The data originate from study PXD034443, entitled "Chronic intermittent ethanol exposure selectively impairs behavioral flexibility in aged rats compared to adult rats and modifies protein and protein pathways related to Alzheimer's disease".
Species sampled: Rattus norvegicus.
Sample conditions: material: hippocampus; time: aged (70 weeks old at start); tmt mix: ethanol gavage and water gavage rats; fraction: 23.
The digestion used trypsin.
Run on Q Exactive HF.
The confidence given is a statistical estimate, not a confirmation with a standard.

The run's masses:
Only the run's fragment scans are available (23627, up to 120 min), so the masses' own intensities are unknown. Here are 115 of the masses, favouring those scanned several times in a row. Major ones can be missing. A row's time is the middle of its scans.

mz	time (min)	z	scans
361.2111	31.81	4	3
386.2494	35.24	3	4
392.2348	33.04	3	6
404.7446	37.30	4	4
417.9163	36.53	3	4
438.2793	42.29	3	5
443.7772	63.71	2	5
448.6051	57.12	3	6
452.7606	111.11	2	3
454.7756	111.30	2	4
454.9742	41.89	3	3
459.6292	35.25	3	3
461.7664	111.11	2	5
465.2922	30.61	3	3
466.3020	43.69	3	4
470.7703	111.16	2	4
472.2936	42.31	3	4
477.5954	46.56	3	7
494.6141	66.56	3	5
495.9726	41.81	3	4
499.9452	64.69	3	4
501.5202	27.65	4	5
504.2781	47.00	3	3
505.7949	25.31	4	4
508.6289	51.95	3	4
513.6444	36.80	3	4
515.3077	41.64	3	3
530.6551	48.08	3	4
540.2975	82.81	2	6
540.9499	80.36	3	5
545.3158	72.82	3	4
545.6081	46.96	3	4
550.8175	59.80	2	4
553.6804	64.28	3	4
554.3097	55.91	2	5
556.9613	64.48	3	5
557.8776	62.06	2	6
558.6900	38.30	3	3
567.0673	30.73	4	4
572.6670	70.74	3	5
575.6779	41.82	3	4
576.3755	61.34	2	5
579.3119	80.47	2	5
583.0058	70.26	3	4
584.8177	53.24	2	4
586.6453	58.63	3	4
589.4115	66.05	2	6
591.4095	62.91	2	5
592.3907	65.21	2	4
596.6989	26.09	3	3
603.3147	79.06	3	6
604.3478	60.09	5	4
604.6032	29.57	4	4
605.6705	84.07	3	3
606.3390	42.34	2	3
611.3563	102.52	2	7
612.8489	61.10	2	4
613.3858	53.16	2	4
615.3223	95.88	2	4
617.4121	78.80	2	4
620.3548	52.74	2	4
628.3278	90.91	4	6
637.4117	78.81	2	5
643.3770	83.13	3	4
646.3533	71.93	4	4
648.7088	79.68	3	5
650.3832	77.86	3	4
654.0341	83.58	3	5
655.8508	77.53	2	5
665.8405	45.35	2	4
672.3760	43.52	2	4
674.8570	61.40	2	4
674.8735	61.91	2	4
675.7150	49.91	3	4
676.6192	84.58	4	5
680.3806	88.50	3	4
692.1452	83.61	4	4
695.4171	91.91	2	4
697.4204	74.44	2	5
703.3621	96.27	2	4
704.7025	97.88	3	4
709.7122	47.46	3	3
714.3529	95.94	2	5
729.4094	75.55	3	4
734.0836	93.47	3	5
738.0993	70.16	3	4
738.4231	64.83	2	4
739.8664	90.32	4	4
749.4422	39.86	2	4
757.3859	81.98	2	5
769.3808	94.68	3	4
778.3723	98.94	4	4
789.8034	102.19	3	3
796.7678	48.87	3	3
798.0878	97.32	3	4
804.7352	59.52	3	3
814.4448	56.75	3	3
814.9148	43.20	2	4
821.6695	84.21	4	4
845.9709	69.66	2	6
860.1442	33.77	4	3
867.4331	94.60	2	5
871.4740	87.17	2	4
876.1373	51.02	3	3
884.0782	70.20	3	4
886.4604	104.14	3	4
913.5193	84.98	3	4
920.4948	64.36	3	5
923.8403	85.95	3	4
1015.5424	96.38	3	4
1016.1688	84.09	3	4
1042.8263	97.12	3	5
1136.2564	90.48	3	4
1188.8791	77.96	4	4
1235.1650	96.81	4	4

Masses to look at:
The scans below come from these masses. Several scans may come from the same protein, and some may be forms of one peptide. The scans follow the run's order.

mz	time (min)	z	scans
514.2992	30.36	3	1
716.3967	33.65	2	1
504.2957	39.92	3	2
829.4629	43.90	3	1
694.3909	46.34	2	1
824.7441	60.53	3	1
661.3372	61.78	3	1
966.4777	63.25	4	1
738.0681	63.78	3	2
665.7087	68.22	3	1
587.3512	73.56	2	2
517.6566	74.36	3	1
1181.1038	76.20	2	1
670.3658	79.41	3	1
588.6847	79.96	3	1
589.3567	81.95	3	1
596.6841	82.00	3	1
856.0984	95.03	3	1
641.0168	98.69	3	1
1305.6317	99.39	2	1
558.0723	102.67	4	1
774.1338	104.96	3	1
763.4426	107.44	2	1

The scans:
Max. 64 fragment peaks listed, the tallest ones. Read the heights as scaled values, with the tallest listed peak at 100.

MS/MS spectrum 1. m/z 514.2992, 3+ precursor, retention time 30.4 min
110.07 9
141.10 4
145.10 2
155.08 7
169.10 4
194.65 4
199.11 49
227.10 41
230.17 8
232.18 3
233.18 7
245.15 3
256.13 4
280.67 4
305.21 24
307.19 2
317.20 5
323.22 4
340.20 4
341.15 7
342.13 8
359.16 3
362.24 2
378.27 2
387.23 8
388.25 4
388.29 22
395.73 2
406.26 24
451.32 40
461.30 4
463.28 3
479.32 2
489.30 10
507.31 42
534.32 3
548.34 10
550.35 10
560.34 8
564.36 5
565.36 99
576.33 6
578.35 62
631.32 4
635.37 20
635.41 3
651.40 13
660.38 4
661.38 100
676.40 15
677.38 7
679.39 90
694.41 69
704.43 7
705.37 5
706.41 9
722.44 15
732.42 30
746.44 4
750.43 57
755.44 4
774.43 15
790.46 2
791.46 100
Proposed sequence: [+304.2071]-TTATAPENK[+304.2071] - secure
Fragment assignments: y1 at 451.32 | y2 at 565.36 | y3 at 694.41 | y4 at 791.46 | b1 at 406.26 | b2 at 507.31 | b3 at 578.35 | b4 at 679.39 | b5 at 750.43 | y2-NH3 at 548.34 | y3-H2O at 676.40 | y3-NH3 at 677.38 | y4-NH3 at 774.43 | y4-H2O++ at 387.23 | b2-H2O at 489.30 | b3-H2O at 560.34 | b4-H2O at 661.38 | b5-H2O at 732.42 | a1 at 378.27 | a2 at 479.32 | a3 at 550.35 | a4 at 651.40 | a5 at 722.44 | AP-CO internal at 141.10 | AP internal at 169.10 | PE-CO internal at 199.11 | PE internal at 227.10 | PEN internal at 341.15 | intact tag at 305.21

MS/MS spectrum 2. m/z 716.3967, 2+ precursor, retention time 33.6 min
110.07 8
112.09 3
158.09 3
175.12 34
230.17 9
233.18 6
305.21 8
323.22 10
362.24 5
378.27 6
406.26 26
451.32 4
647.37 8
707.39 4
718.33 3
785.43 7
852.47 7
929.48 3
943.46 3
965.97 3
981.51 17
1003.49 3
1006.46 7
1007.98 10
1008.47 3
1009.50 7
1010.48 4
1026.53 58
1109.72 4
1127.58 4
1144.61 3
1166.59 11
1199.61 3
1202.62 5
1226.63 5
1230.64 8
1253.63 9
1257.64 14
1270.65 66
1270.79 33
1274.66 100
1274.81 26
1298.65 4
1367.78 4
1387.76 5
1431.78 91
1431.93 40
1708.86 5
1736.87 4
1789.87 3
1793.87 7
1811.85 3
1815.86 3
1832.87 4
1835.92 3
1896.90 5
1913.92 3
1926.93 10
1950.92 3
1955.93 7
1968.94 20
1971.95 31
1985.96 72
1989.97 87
Proposed sequence: [+304.2071]-TPGSPTNLANR - favoured
Fragment assignments: y1 at 175.12 | y7 at 785.43 | y9 at 929.48 | y10 at 1026.53 | b1 at 406.26 | b4 at 647.37 | y1-NH3 at 158.09 | y10-NH3 at 1009.50 | a1 at 378.27 | parent-H2O++ at 707.39 | parent at 1431.78 | R-NH3 immonium at 112.09 | intact tag at 305.21

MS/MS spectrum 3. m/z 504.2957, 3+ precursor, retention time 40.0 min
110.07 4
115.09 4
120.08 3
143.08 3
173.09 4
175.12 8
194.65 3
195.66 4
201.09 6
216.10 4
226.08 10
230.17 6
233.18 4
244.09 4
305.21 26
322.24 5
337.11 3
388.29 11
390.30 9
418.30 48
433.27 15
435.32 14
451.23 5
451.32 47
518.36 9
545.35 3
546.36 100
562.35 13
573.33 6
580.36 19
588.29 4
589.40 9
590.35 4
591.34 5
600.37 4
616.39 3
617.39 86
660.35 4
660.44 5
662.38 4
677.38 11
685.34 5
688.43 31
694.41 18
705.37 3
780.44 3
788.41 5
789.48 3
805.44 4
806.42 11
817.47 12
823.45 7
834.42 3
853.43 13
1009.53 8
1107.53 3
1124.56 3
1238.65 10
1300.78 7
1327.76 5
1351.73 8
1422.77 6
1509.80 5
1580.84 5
Proposed sequence: [+304.2071]-LQAAENEK[+304.2071] - secure
Fragment assignments: y1 at 451.32 | y2 at 580.36 | y3 at 694.41 | y4 at 823.45 | b1 at 418.30 | b2 at 546.36 | b3 at 617.39 | b4 at 688.43 | b5 at 817.47 | y2-H2O at 562.35 | y3-NH3 at 677.38 | y4-H2O at 805.44 | y4-NH3 at 806.42 | b3-NH3 at 600.37 | a1 at 390.30 | a2 at 518.36 | a3 at 589.40 | a4 at 660.44 | a5 at 789.48 | AA-CO internal at 115.09 | AA internal at 143.08 | AE-CO internal at 173.09 | AE internal at 201.09 | EN-CO internal at 216.10 | EN-H2O internal at 226.08 | EN internal at 244.09 | intact tag at 305.21

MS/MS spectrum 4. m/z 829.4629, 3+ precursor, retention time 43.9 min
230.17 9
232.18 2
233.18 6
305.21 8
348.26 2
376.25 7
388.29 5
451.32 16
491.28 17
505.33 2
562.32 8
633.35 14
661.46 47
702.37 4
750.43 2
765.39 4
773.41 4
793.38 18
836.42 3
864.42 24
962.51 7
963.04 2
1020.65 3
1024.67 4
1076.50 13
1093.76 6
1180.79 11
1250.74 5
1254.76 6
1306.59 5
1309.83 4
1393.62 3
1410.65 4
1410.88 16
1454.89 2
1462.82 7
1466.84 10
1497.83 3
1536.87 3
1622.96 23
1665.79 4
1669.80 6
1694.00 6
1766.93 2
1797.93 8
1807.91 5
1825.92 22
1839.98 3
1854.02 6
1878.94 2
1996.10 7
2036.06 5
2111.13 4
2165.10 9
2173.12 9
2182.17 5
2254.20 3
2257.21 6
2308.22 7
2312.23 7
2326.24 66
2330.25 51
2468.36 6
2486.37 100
Proposed sequence: [+304.2071]-ADAAC[+57.0215]APDTESK[+304.2071]PIK[+304.2071] - secure
Fragment assignments: y1 at 451.32 | y3 at 661.46 | y4 at 1093.76 | y5 at 1180.79 | y6 at 1309.83 | y7 at 1410.88 | y9 at 1622.96 | y10 at 1694.00 | y11 at 1854.02 | y12++ at 963.04 | y13 at 1996.10 | y14 at 2111.13 | b1 at 376.25 | b2 at 491.28 | b3 at 562.32 | b4 at 633.35 | b5 at 793.38 | b6 at 864.42 | b8 at 1076.50 | b10 at 1306.59 | b11 at 1393.62 | b12 at 1825.92 | b14 at 2036.06 | b12-H2O at 1807.91 | a1 at 348.26 | a5 at 765.39 | a6 at 836.42 | a12 at 1797.93 | parent at 2486.37 | TESK[+304.2071] internal at 750.43 | PDTESK[+304.2071] internal at 962.51 | intact tag at 305.21

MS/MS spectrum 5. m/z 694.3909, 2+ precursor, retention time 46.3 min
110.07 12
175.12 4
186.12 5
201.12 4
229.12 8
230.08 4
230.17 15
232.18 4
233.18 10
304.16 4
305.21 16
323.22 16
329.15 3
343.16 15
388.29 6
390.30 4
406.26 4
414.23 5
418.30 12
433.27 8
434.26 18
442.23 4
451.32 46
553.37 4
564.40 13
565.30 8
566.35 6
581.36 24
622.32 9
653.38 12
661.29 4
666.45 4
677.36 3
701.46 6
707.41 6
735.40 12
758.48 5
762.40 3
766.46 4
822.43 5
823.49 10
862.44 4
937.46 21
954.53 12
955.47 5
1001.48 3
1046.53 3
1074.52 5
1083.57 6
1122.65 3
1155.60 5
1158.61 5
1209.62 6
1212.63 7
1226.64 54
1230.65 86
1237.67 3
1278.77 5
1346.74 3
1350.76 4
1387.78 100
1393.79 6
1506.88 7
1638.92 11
Proposed sequence: [+304.2071]-EMGLSDK[+304.2071] - secure
Fragment assignments: y1 at 451.32 | y2 at 566.35 | y3 at 653.38 | y4 at 766.46 | y5 at 823.49 | y6 at 954.53 | b1 at 434.26 | b2 at 565.30 | b3 at 622.32 | b4 at 735.40 | b5 at 822.43 | b6 at 937.46 | a1 at 406.26 | a4 at 707.41 | parent at 1387.78 | intact tag at 305.21

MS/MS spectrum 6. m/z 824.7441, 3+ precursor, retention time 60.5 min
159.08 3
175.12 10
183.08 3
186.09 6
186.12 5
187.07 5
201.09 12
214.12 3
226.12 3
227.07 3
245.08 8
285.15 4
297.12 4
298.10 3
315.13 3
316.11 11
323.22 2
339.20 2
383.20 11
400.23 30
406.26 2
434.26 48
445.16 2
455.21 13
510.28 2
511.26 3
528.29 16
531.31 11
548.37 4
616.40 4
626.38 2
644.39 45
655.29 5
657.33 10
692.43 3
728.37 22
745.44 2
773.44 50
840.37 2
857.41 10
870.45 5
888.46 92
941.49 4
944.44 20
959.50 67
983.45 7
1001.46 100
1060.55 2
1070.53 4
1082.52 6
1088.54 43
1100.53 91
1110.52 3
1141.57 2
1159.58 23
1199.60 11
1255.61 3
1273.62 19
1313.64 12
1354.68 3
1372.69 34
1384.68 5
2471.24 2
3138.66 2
Proposed sequence: [+304.2071]-EPLEDAEANVVGSEAEQPQR - secure
Fragment assignments: y1 at 175.12 | y3 at 400.23 | y4 at 528.29 | y5 at 657.33 | y6 at 728.37 | y7 at 857.41 | y8 at 944.44 | y9 at 1001.46 | y10 at 1100.53 | y11 at 1199.60 | y12 at 1313.64 | y13 at 1384.68 | b1 at 434.26 | b2 at 531.31 | b3 at 644.39 | b4 at 773.44 | b5 at 888.46 | b6 at 959.50 | b7 at 1088.54 | b8 at 1159.58 | b9 at 1273.62 | b10 at 1372.69 | y3-NH3 at 383.20 | y4-H2O at 510.28 | y4-NH3 at 511.26 | y9-H2O at 983.45 | y10-H2O at 1082.52 | b3-H2O at 626.38 | b5-H2O at 870.45 | b6-H2O at 941.49 | b7-H2O at 1070.53 | b8-H2O at 1141.57 | b9-H2O at 1255.61 | b10-H2O at 1354.68 | a1 at 406.26 | a3 at 616.40 | a4 at 745.44 | a7 at 1060.55 | DA-CO internal at 159.08 | AE-H2O internal at 183.08 | AN internal at 186.09 | NV-CO internal at 186.12 | DA internal at 187.07 | AE internal at 201.09 | NV internal at 214.12 | QP internal at 226.12 | ED-H2O internal at 227.07 | ED internal at 245.08 | EAN-H2O internal at 297.12 | EDA-H2O internal at 298.10 | EAN internal at 315.13 | EDA internal at 316.11 | EDAE internal at 445.16 | PLED internal at 455.21 | PLEDAE internal at 655.29

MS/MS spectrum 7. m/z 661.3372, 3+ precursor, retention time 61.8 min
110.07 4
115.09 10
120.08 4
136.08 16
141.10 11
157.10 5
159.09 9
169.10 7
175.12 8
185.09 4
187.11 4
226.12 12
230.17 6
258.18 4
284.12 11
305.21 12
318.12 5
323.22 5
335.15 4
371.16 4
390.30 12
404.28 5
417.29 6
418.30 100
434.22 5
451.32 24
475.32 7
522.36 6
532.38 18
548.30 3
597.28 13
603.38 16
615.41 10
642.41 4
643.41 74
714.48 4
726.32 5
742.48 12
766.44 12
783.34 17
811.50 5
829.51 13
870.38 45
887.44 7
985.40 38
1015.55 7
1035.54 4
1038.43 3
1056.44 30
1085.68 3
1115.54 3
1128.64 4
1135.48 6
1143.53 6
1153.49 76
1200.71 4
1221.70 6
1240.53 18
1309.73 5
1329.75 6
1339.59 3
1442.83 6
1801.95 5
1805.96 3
Proposed sequence: [+304.2071]-LPQVSPADSGEYVC[+57.0215]R - secure
Fragment assignments: y1 at 175.12 | y2 at 335.15 | y3 at 434.22 | y4 at 597.28 | y5 at 726.32 | y6 at 783.34 | y7 at 870.38 | y8 at 985.40 | y9 at 1056.44 | y10 at 1153.49 | y11 at 1240.53 | y12 at 1339.59 | b1 at 418.30 | b3 at 643.41 | b4 at 742.48 | b5 at 829.51 | y2-NH3 at 318.12 | y9-H2O at 1038.43 | y10-H2O at 1135.48 | b5-H2O at 811.50 | a1 at 390.30 | a3 at 615.41 | a4 at 714.48 | PA-CO internal at 141.10 | SP-CO internal at 157.10 | PA internal at 169.10 | SP internal at 185.09 | VS internal at 187.11 | PQ internal at 226.12 | PAD internal at 284.12 | SPAD internal at 371.16 | Y immonium at 136.08 | intact tag at 305.21

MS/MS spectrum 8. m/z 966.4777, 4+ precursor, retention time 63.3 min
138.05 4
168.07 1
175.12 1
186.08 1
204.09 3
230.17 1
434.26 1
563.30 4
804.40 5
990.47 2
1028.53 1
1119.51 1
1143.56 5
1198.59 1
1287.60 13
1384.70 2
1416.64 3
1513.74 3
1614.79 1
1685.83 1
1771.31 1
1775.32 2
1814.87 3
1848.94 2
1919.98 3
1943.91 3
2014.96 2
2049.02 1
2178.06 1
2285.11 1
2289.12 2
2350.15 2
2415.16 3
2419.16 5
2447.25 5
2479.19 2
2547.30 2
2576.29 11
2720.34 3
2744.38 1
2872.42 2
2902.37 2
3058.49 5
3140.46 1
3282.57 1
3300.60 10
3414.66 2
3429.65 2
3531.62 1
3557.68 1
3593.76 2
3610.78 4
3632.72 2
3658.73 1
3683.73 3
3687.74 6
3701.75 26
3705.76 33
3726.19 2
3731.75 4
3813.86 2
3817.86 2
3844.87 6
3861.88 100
Proposed sequence: [+304.2071]-EEPPRDDAAVETAEEAK[+304.2071]EPAEADINELC[+57.0215]R - secure
Fragment assignments: y1 at 175.12 | y6 at 804.40 | y8 at 990.47 | y9 at 1119.51 | y11 at 1287.60 | y12 at 1416.64 | y13 at 1848.94 | y14 at 1919.98 | y15 at 2049.02 | y16 at 2178.06 | y18 at 2350.15 | y19 at 2479.19 | y22 at 2720.34 | y27 at 3300.60 | y28 at 3429.65 | b1 at 434.26 | b2 at 563.30 | b6 at 1028.53 | b7 at 1143.56 | b10 at 1384.70 | b11 at 1513.74 | b12 at 1614.79 | b13 at 1685.83 | b14 at 1814.87 | b15 at 1943.91 | b16 at 2014.96 | b17 at 2447.25 | b18 at 2576.29 | b20 at 2744.38 | y27-H2O at 3282.57

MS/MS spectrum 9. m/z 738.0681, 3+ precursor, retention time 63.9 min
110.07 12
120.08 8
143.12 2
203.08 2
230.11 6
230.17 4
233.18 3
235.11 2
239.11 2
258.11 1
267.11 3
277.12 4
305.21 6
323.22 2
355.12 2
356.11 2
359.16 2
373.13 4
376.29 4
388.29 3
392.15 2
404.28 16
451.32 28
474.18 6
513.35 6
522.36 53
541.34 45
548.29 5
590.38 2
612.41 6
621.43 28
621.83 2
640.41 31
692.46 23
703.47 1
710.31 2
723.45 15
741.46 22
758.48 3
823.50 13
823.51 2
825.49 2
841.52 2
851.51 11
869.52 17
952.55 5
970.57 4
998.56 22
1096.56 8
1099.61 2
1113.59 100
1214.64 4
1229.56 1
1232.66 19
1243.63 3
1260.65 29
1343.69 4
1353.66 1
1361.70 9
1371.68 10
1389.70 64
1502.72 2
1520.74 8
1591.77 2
Proposed sequence: [+304.2071]-VHVTQEDFEMAVAK[+304.2071] - secure
Fragment assignments: y1 at 451.32 | y2 at 522.36 | y3 at 621.43 | y4 at 692.46 | y5 at 823.50 | y6 at 952.55 | y7 at 1099.61 | y8 at 1214.64 | y9 at 1343.69 | b1 at 404.28 | b2 at 541.34 | b3 at 640.41 | b4 at 741.46 | b5 at 869.52 | b6 at 998.56 | b7 at 1113.59 | b8 at 1260.65 | b9 at 1389.70 | b10 at 1520.74 | b11 at 1591.77 | b4-H2O at 723.45 | b5-H2O at 851.51 | b7-NH3 at 1096.56 | b7-H2O++ at 548.29 | b8-NH3 at 1243.63 | b8-H2O++ at 621.83 | b9-H2O at 1371.68 | b10-H2O at 1502.72 | a1 at 376.29 | a2 at 513.35 | a3 at 612.41 | a5 at 841.52 | a6 at 970.57 | a8 at 1232.66 | a9 at 1361.70 | MA internal at 203.08 | TQ internal at 230.11 | QE internal at 258.11 | FE internal at 277.12 | QED-H2O internal at 355.12 | TQE internal at 359.16 | QED internal at 373.13 | EDF internal at 392.15 | TQED internal at 474.18 | H immonium at 110.07 | F immonium at 120.08 | intact tag at 305.21

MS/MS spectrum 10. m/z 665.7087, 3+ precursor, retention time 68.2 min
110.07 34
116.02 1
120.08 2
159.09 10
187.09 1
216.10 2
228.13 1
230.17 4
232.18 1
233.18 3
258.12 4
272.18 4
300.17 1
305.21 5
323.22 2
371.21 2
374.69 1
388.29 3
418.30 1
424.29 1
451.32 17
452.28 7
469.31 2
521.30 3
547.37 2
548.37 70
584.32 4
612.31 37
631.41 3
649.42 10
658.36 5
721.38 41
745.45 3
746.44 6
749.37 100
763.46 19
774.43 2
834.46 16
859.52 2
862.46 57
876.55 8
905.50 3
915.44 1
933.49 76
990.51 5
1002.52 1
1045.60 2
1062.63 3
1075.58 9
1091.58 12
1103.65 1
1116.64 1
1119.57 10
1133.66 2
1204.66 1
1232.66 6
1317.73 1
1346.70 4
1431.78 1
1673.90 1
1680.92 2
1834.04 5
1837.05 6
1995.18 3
Proposed sequence: [+304.2071]-FC[+57.0215]HLAWINTPK[+304.2071] - secure
Fragment assignments: y1 at 451.32 | y2 at 548.37 | y3 at 649.42 | y4 at 763.46 | y5 at 876.55 | y6 at 1062.63 | y7 at 1133.66 | b1 at 452.28 | b2 at 612.31 | b3 at 749.37 | b4 at 862.46 | b5 at 933.49 | b6 at 1119.57 | b7 at 1232.66 | b8 at 1346.70 | y3-H2O at 631.41 | y4-H2O at 745.45 | y4-NH3 at 746.44 | y5-NH3 at 859.52 | y6-NH3 at 1045.60 | y7-NH3 at 1116.64 | a1 at 424.29 | a2 at 584.32 | a3 at 721.38 | a4 at 834.46 | a5 at 905.50 | a6 at 1091.58 | a7 at 1204.66 | NT internal at 216.10 | IN internal at 228.13 | AW internal at 258.12 | WI-CO internal at 272.18 | WI internal at 300.17 | LAW internal at 371.21 | H immonium at 110.07 | F immonium at 120.08 | W immonium at 159.09 | intact tag at 305.21

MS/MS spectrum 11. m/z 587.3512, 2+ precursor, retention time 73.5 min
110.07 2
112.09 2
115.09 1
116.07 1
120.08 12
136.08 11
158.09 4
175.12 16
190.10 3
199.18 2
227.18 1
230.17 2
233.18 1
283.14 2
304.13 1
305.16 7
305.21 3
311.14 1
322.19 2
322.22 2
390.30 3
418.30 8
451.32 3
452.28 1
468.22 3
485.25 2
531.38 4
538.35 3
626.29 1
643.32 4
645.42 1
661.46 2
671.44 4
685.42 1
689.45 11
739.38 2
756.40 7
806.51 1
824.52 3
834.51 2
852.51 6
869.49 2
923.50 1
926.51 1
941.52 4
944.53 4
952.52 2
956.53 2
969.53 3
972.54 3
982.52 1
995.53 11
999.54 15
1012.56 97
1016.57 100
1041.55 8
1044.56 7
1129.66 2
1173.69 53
Proposed sequence: [+304.2071]-LLGTYFR - secure
Fragment assignments: y1 at 175.12 | y2 at 322.19 | y3 at 485.25 | y5 at 643.32 | y6 at 756.40 | b1 at 418.30 | b2 at 531.38 | b4 at 689.45 | b5 at 852.51 | y1-NH3 at 158.09 | y2-NH3 at 305.16 | y3-NH3 at 468.22 | y5-NH3 at 626.29 | y6-NH3 at 739.38 | b4-H2O at 671.44 | b5-H2O at 834.51 | a1 at 390.30 | a4 at 661.46 | a5 at 824.52 | parent at 1173.69 | R-NH3 immonium at 112.09 | F immonium at 120.08 | Y immonium at 136.08 | intact tag at 305.21

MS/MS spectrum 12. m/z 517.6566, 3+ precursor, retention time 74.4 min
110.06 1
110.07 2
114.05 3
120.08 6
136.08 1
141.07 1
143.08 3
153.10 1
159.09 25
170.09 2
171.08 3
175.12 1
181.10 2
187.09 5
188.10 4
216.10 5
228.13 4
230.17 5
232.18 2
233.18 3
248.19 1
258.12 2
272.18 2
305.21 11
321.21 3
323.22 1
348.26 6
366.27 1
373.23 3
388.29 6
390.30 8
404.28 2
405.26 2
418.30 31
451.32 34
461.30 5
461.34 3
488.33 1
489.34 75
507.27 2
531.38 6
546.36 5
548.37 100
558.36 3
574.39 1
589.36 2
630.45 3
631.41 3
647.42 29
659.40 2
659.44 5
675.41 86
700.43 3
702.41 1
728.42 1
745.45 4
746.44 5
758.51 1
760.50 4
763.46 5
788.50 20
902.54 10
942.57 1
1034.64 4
Against scan 10, this peptide measures about 444.16 Da lighter. Shared peaks include that scan's y1, y2 and y4. Moved by the same mass: that scan's b4 to 418.30 (b1 here), b5 to 489.34 (b2 here), b6 to 675.41 (b3 here), b7 to 788.50 (b4 here), b8 to 902.54 (b5 here).
Proposed sequence: [+304.2071]-LAWINTPK[+304.2071] - secure
Fragment assignments: y1 at 451.32 | y2 at 548.37 | y4 at 763.46 | b1 at 418.30 | b2 at 489.34 | b3 at 675.41 | b4 at 788.50 | b5 at 902.54 | y3-H2O at 631.41 | y4-H2O at 745.45 | y4-NH3 at 746.44 | y4-H2O++ at 373.23 | a1 at 390.30 | a2 at 461.34 | a3 at 647.42 | a4 at 760.50 | NT-CO internal at 188.10 | NT internal at 216.10 | IN internal at 228.13 | AW internal at 258.12 | W immonium at 159.09 | intact tag at 305.21

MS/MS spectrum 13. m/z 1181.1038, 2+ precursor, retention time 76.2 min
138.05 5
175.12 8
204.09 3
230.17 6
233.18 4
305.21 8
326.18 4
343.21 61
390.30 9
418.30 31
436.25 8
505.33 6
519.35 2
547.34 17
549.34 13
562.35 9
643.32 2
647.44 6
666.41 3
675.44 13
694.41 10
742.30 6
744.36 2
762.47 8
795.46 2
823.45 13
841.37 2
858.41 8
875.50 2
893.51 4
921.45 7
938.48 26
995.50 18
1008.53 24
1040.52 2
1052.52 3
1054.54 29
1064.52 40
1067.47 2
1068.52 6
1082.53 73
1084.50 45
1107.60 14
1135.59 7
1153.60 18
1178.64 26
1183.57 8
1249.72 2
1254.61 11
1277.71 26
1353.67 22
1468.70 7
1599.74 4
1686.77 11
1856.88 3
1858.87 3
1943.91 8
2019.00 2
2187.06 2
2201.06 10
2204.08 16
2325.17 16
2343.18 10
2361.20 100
Proposed sequence: [+304.2071]-LSGISMDVAVPENTGQDPAR - secure
Fragment assignments: y1 at 175.12 | y3 at 343.21 | y6 at 643.32 | y7 at 744.36 | y8 at 858.41 | y10 at 1084.50 | y11 at 1183.57 | y12 at 1254.61 | y13 at 1353.67 | y14 at 1468.70 | y15 at 1599.74 | y16 at 1686.77 | y18 at 1856.88 | y19 at 1943.91 | b1 at 418.30 | b2 at 505.33 | b3 at 562.35 | b4 at 675.44 | b5 at 762.47 | b6 at 893.51 | b7 at 1008.53 | b8 at 1107.60 | b9 at 1178.64 | b10 at 1277.71 | b17 at 2019.00 | y3-NH3 at 326.18 | y8-NH3 at 841.37 | y10-NH3 at 1067.47 | b6-H2O at 875.50 | a1 at 390.30 | a4 at 647.44 | a10 at 1249.72 | parent at 2361.20 | intact tag at 305.21

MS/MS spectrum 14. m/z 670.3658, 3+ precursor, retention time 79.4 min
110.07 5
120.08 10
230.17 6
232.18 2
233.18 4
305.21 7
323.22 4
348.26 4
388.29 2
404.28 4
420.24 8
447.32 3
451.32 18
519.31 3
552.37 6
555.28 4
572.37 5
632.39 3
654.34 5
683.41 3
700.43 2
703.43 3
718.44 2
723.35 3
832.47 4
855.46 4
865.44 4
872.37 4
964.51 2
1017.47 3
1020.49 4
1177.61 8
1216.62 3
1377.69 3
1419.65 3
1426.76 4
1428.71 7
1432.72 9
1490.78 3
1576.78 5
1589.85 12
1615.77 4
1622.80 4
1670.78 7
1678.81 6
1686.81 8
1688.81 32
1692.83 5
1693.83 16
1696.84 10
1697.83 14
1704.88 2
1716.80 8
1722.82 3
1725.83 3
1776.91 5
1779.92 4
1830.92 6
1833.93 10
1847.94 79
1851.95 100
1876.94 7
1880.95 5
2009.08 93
Proposed sequence: [+304.2071]-DVLAEFNEGGSLK[+304.2071] + a sodium ion in place of a proton (+21.982 Da) (site open) - uncertain
Fragment assignments: y1 at 451.32 | y8 at 1177.61 | y10 at 1377.69 | y11 at 1490.78 | y12 at 1589.85 | b1 at 420.24 | b2 at 519.31 | b3 at 632.39 | b4 at 703.43 | b5 at 832.47 | parent at 2009.08 | F immonium at 120.08 | intact tag at 305.21

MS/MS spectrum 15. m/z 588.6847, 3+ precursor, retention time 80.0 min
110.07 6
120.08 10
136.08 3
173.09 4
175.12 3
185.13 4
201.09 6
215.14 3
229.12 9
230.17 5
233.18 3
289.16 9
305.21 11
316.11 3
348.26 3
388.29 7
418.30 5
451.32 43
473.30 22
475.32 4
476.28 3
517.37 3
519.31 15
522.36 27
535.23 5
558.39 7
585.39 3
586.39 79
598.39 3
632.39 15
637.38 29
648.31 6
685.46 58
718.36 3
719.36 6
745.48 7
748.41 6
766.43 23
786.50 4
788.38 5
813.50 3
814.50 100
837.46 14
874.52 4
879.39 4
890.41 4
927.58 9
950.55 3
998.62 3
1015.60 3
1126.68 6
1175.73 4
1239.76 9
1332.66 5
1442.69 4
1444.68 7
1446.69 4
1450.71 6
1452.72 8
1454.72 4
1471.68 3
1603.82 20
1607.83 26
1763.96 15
Proposed sequence: [+304.2071]-PAIVELAEDAK[+304.2071] - secure
Fragment assignments: y1 at 451.32 | y2 at 522.36 | y3 at 637.38 | y4 at 766.43 | y5 at 837.46 | y6 at 950.55 | b2 at 473.30 | b3 at 586.39 | b4 at 685.46 | b5 at 814.50 | b6 at 927.58 | b7 at 998.62 | y4-H2O at 748.41 | a3 at 558.39 | a5 at 786.50 | AE-CO internal at 173.09 | AI internal at 185.13 | AE internal at 201.09 | VE internal at 229.12 | AED internal at 316.11 | intact tag at 305.21

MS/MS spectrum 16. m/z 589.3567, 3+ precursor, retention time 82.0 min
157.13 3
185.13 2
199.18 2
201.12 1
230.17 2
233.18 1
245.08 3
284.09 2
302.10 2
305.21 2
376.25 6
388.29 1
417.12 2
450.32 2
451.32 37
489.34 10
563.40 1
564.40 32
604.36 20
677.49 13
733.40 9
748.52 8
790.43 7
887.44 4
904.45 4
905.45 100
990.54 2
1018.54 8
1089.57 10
Proposed sequence: [+304.2071]-ALDEGDIALLK[+304.2071] - secure
Fragment assignments: y1 at 451.32 | y2 at 564.40 | y3 at 677.49 | y4 at 748.52 | b1 at 376.25 | b2 at 489.34 | b3 at 604.36 | b4 at 733.40 | b5 at 790.43 | b6 at 905.45 | b7 at 1018.54 | b8 at 1089.57 | b6-H2O at 887.44 | a7 at 990.54 | IA-CO internal at 157.13 | IA internal at 185.13 | DE internal at 245.08 | DEG-H2O internal at 284.09 | DEG internal at 302.10 | DEGD internal at 417.12 | intact tag at 305.21

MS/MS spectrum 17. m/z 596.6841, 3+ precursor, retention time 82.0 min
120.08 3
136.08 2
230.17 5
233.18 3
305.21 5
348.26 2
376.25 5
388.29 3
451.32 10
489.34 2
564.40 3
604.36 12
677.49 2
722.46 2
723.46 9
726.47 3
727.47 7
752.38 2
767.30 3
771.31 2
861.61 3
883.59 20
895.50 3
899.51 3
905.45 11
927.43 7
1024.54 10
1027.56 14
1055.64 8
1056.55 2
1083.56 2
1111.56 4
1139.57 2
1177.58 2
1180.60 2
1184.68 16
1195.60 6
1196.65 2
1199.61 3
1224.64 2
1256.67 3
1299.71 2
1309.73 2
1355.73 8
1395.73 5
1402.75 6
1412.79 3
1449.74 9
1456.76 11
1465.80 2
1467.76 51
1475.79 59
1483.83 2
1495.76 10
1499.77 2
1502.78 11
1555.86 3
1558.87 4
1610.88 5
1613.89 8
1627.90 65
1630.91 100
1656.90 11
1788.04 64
Proposed sequence: [+304.2071]-ALDEGDIALLK[+304.2071], carrying a sodium ion in place of a proton (+21.982 Da) at an undetermined site - uncertain
Fragment assignments: y1 at 451.32 | y2 at 564.40 | y3 at 677.49 | y5 at 861.61 | y7 at 1055.64 | y8 at 1184.68 | y9 at 1299.71 | y10 at 1412.79 | b1 at 376.25 | b2 at 489.34 | b3 at 604.36 | b6 at 927.43 | b8 at 1111.56 | b9 at 1224.64 | a1 at 348.26 | a8 at 1083.56 | a9 at 1196.65 | parent at 1788.04 | intact tag at 305.21

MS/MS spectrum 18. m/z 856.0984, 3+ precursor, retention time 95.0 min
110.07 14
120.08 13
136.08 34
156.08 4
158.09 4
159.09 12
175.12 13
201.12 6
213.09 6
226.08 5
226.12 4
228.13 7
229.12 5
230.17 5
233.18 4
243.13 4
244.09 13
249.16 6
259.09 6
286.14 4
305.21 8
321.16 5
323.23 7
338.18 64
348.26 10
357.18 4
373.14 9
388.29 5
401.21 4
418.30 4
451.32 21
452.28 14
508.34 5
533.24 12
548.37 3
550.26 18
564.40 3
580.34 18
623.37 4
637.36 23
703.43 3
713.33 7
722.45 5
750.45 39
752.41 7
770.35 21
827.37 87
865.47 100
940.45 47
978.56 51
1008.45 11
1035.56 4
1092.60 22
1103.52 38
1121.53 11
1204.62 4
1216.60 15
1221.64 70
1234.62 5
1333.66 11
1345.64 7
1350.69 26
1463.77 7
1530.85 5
Proposed sequence: [+304.2071]-FQGLDLNEELYLGGYPDYR - secure
Fragment assignments: y1 at 175.12 | y2 at 338.18 | y4 at 550.26 | y5 at 713.33 | y6 at 770.35 | y7 at 827.37 | y8 at 940.45 | y9 at 1103.52 | y10 at 1216.60 | y11 at 1345.64 | b1 at 452.28 | b2 at 580.34 | b3 at 637.36 | b4 at 750.45 | b5 at 865.47 | b6 at 978.56 | b7 at 1092.60 | b8 at 1221.64 | b9 at 1350.69 | b10 at 1463.77 | y1-NH3 at 158.09 | y2-NH3 at 321.16 | y4-NH3 at 533.24 | b8-NH3 at 1204.62 | b9-NH3 at 1333.66 | a4 at 722.45 | LD-CO internal at 201.12 | PD internal at 213.09 | NE-H2O internal at 226.08 | LN internal at 228.13 | LD internal at 229.12 | EL internal at 243.13 | NE internal at 244.09 | EE internal at 259.09 | GLD internal at 286.14 | LNE internal at 357.18 | NEE internal at 373.14 | F immonium at 120.08 | Y immonium at 136.08 | intact tag at 305.21

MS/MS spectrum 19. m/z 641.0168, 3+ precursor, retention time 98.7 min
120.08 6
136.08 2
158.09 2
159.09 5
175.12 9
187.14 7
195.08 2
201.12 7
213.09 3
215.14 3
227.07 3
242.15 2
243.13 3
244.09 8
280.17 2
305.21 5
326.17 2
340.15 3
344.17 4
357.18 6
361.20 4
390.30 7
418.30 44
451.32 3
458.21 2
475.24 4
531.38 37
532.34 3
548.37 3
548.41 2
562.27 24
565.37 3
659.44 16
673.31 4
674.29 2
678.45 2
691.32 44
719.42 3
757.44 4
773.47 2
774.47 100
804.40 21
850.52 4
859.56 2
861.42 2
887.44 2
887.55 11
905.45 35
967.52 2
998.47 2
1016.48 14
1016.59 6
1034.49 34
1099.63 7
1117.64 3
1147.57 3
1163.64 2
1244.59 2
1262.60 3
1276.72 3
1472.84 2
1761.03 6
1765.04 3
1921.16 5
Proposed sequence: [+304.2071]-IIQDIETIESNWR - secure
Fragment assignments: y1 at 175.12 | y2 at 361.20 | y3 at 475.24 | y4 at 562.27 | y5 at 691.32 | y6 at 804.40 | y7 at 905.45 | y8 at 1034.49 | y9 at 1147.57 | y10 at 1262.60 | b1 at 418.30 | b2 at 531.38 | b3 at 659.44 | b4 at 774.47 | b5 at 887.55 | b6 at 1016.59 | b7 at 1117.64 | y1-NH3 at 158.09 | y2-NH3 at 344.17 | y3-NH3 at 458.21 | y5-H2O at 673.31 | y5-NH3 at 674.29 | y7-H2O at 887.44 | y8-H2O at 1016.48 | y10-H2O at 1244.59 | b4-NH3 at 757.44 | b7-H2O at 1099.63 | a1 at 390.30 | a5 at 859.56 | TI-CO internal at 187.14 | TI internal at 215.14 | IQ internal at 242.15 | IE internal at 243.13 | QD internal at 244.09 | IQD internal at 357.18 | W immonium at 159.09 | intact tag at 305.21

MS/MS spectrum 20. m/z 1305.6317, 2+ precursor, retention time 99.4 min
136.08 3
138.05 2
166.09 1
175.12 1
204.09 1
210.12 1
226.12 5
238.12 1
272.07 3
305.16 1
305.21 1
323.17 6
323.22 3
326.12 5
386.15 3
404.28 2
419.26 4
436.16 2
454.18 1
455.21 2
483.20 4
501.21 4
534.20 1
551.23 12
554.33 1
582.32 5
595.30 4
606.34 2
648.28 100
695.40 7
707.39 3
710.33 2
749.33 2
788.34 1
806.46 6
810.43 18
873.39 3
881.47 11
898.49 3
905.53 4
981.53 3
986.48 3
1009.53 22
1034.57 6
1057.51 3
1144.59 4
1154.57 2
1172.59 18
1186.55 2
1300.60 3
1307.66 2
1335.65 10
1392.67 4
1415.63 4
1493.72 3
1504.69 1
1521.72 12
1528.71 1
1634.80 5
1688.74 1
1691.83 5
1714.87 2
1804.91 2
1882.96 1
Proposed sequence: [+304.2071]-NYLDAQYYGEIGIGTPPQC[+57.0215]F - secure
Fragment assignments: y1 at 166.09 | y2 at 326.12 | y3 at 454.18 | y4 at 551.23 | y5 at 648.28 | y6 at 749.33 | b1 at 419.26 | b2 at 582.32 | b3 at 695.40 | b4 at 810.43 | b5 at 881.47 | b6 at 1009.53 | b7 at 1172.59 | b8 at 1335.65 | b9 at 1392.67 | b10 at 1521.72 | b11 at 1634.80 | b12 at 1691.83 | b13 at 1804.91 | y3-H2O at 436.16 | y4-NH3 at 534.20 | y7-H2O at 788.34 | b10-NH3 at 1504.69 | a2 at 554.33 | a6 at 981.53 | a7 at 1144.59 | a8 at 1307.66 | a10 at 1493.72 | PQ internal at 226.12 | PPQ internal at 323.17 | PQC[+57.0215] internal at 386.15 | PPQC[+57.0215] internal at 483.20 | Y immonium at 136.08 | intact tag at 305.21

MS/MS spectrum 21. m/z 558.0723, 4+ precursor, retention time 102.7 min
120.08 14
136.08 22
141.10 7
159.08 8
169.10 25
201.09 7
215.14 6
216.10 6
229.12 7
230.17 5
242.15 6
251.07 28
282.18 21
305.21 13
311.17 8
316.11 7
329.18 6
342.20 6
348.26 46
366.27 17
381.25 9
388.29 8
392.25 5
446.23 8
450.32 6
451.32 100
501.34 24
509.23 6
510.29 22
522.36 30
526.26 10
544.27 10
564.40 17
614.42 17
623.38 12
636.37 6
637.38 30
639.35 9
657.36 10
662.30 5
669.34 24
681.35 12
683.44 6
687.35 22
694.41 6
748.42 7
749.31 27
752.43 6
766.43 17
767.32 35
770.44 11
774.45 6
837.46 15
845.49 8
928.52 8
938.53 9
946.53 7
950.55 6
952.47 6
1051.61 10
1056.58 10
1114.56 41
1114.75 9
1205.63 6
Against scan 15, this peptide measures about 465.23 Da heavier. Recurring here: that scan's y1, y2, y3, y4, y5 and y6. Shifted by that mass: that scan's b2 to 938.53 (b9 here), b3 to 1051.61 (b10 here).
Proposed sequence: QLSQSLLPAIVELAEDAK[+304.2071] - secure
Fragment assignments: y1 at 451.32 | y2 at 522.36 | y3 at 637.38 | y4 at 766.43 | y5 at 837.46 | y6 at 950.55 | b2 at 242.15 | b3 at 329.18 | b5 at 544.27 | b6 at 657.36 | b7 at 770.44 | b9 at 938.53 | b10 at 1051.61 | y4-H2O at 748.42 | b3-H2O at 311.17 | b5-H2O at 526.26 | b6-H2O at 639.35 | b7-H2O at 752.43 | LPA internal at 282.18 | AED internal at 316.11 | IVE internal at 342.20 | PAIV internal at 381.25 | PAIVE internal at 510.29 | PAIVEL internal at 623.38 | intact tag at 305.21

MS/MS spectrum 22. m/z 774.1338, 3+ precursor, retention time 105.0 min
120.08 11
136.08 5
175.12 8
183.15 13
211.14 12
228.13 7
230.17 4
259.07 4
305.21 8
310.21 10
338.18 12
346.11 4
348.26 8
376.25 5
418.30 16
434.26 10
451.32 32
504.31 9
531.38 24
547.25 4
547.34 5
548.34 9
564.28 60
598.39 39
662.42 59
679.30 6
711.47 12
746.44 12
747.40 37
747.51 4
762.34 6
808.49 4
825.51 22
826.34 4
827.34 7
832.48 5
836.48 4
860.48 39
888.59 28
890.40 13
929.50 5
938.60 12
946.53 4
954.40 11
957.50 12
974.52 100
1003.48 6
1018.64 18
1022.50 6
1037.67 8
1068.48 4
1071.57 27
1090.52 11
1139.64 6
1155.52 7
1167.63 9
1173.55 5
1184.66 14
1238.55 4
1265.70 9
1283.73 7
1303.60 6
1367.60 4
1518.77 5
Proposed sequence: [+304.2071]-AQENLNPLVVLNLFK[+304.2071] - secure
Fragment assignments: y1 at 451.32 | y2 at 598.39 | y3 at 711.47 | y4 at 825.51 | y5 at 938.60 | y6 at 1037.67 | b1 at 376.25 | b2 at 504.31 | b4 at 747.40 | b5 at 860.48 | b6 at 974.52 | b7 at 1071.57 | b8 at 1184.66 | b9 at 1283.73 | y4-NH3 at 808.49 | b6-NH3 at 957.50 | b8-NH3 at 1167.63 | a1 at 348.26 | a5 at 832.48 | a6 at 946.53 | PL-CO internal at 183.15 | PL internal at 211.14 | NL internal at 228.13 | PLV internal at 310.21 | F immonium at 120.08 | intact tag at 305.21
Looks chimeric with: [+304.2071]-LLMLIEM[+15.9949]SLQM[+15.9949]DPEYR/3 at m/z 773.40, with y1 at 175.12 | y2 at 338.18 | b2 at 531.38 | y4 at 564.28 | b3 at 662.42 | y5 at 679.30 | y6 at 826.34 | b5 at 888.59 | y7 at 954.40

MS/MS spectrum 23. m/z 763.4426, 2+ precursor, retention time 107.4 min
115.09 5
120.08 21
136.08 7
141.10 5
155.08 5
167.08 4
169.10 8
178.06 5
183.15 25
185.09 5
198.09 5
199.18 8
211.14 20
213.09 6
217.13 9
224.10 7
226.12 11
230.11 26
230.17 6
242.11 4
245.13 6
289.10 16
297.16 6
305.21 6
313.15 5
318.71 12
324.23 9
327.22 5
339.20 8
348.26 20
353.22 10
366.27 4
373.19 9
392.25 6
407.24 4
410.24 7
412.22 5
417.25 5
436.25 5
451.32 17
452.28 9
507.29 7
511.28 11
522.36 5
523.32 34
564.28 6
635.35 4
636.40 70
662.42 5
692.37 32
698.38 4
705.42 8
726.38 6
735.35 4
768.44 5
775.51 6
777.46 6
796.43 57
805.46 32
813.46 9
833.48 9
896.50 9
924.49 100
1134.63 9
Proposed sequence: [+304.2071]-FALC[+57.0215]QPLLLF - secure
Fragment assignments: b1 at 452.28 | b2 at 523.32 | b3 at 636.40 | b4 at 796.43 | b5 at 924.49 | b7 at 1134.63 | a4 at 768.44 | a5 at 896.50 | PLL internal at 324.23 | QPL internal at 339.20 | F immonium at 120.08 | intact tag at 305.21

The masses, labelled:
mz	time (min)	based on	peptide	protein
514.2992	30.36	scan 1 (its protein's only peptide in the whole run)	[+304.2071]-TTATAPENK[+304.2071]	KIAA1549 homolog (D3Z9D0) (rests on one peptide)
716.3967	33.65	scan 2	[+304.2071]-TPGSPTNLANR (uncertain)	Hspg2, if the peptide is right
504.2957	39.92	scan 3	[+304.2071]-LQAAENEK[+304.2071]	Ppp1r9a
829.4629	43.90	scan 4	[+304.2071]-ADAAC[+57.0215]APDTESK[+304.2071]PIK[+304.2071]	Dgkg
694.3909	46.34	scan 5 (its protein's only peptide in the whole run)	[+304.2071]-EMGLSDK[+304.2071]	Mpdz (rests on one peptide)
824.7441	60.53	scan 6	[+304.2071]-EPLEDAEANVVGSEAEQPQR	Ppp1r9a
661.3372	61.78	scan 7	[+304.2071]-LPQVSPADSGEYVC[+57.0215]R	Hspg2
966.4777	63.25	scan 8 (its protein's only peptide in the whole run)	[+304.2071]-EEPPRDDAAVETAEEAK[+304.2071]EPAEADINELC[+57.0215]R	Bloc1s2 (rests on one peptide)
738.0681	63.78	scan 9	[+304.2071]-VHVTQEDFEMAVAK[+304.2071]	Psmc5
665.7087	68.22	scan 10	[+304.2071]-FC[+57.0215]HLAWINTPK[+304.2071]	Prdx1
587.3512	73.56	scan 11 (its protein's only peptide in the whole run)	[+304.2071]-LLGTYFR	Dock9 (rests on one peptide)
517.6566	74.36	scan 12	[+304.2071]-LAWINTPK[+304.2071]	Prdx1
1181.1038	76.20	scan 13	[+304.2071]-LSGISMDVAVPENTGQDPAR	Hspg2
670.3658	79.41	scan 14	[+304.2071]-DVLAEFNEGGSLK[+304.2071] with a sodium ion in place of a proton (+21.982 Da) (unlocalised) (only a guess)	Dgkg, if the peptide is right
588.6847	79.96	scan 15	[+304.2071]-PAIVELAEDAK[+304.2071]	Ppp2r1a
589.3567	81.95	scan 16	[+304.2071]-ALDEGDIALLK[+304.2071]	Psmc2
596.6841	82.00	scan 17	[+304.2071]-ALDEGDIALLK[+304.2071], carrying a sodium ion in place of a proton (+21.982 Da) at an undetermined site (only a guess)	Psmc2, if the peptide is right
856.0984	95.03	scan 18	[+304.2071]-FQGLDLNEELYLGGYPDYR	Hspg2
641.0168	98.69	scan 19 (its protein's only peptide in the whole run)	[+304.2071]-IIQDIETIESNWR	Btrc (rests on one peptide)
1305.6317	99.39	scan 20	[+304.2071]-NYLDAQYYGEIGIGTPPQC[+57.0215]F	Ctsd
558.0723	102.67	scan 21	QLSQSLLPAIVELAEDAK[+304.2071]	Ppp2r1a
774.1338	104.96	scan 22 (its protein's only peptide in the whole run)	[+304.2071]-AQENLNPLVVLNLFK[+304.2071]	Polr3a (rests on one peptide)
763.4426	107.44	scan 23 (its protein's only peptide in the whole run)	[+304.2071]-FALC[+57.0215]QPLLLF	Tbc1d24 (rests on one peptide)

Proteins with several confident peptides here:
- Scans 3 and 6: 2 peptides of Neurabin-1 (Ppp1r9a, O35867). These scans cover residues 342-361 and 702-709 of its 1095 residues.
- Scans 7, 13 and 18: 3 peptides of Heparan sulfate proteoglycan 2 (Hspg2, F1LTJ5). These scans cover residues 1118-1137, 2119-2133 and 3805-3823 of its 4408 residues. Scan 2 may belong here too.
- Scans 10 and 12: 2 peptides of Peroxiredoxin-1 (Prdx1, Q63716). These scans cover residues 82-92 of its 199 residues.
- Scans 15 and 21: 2 peptides of Protein phosphatase 2 scaffold subunit A alpha (Ppp2r1a, A0ABK0M661). These scans cover residues 399-416 of its 593 residues.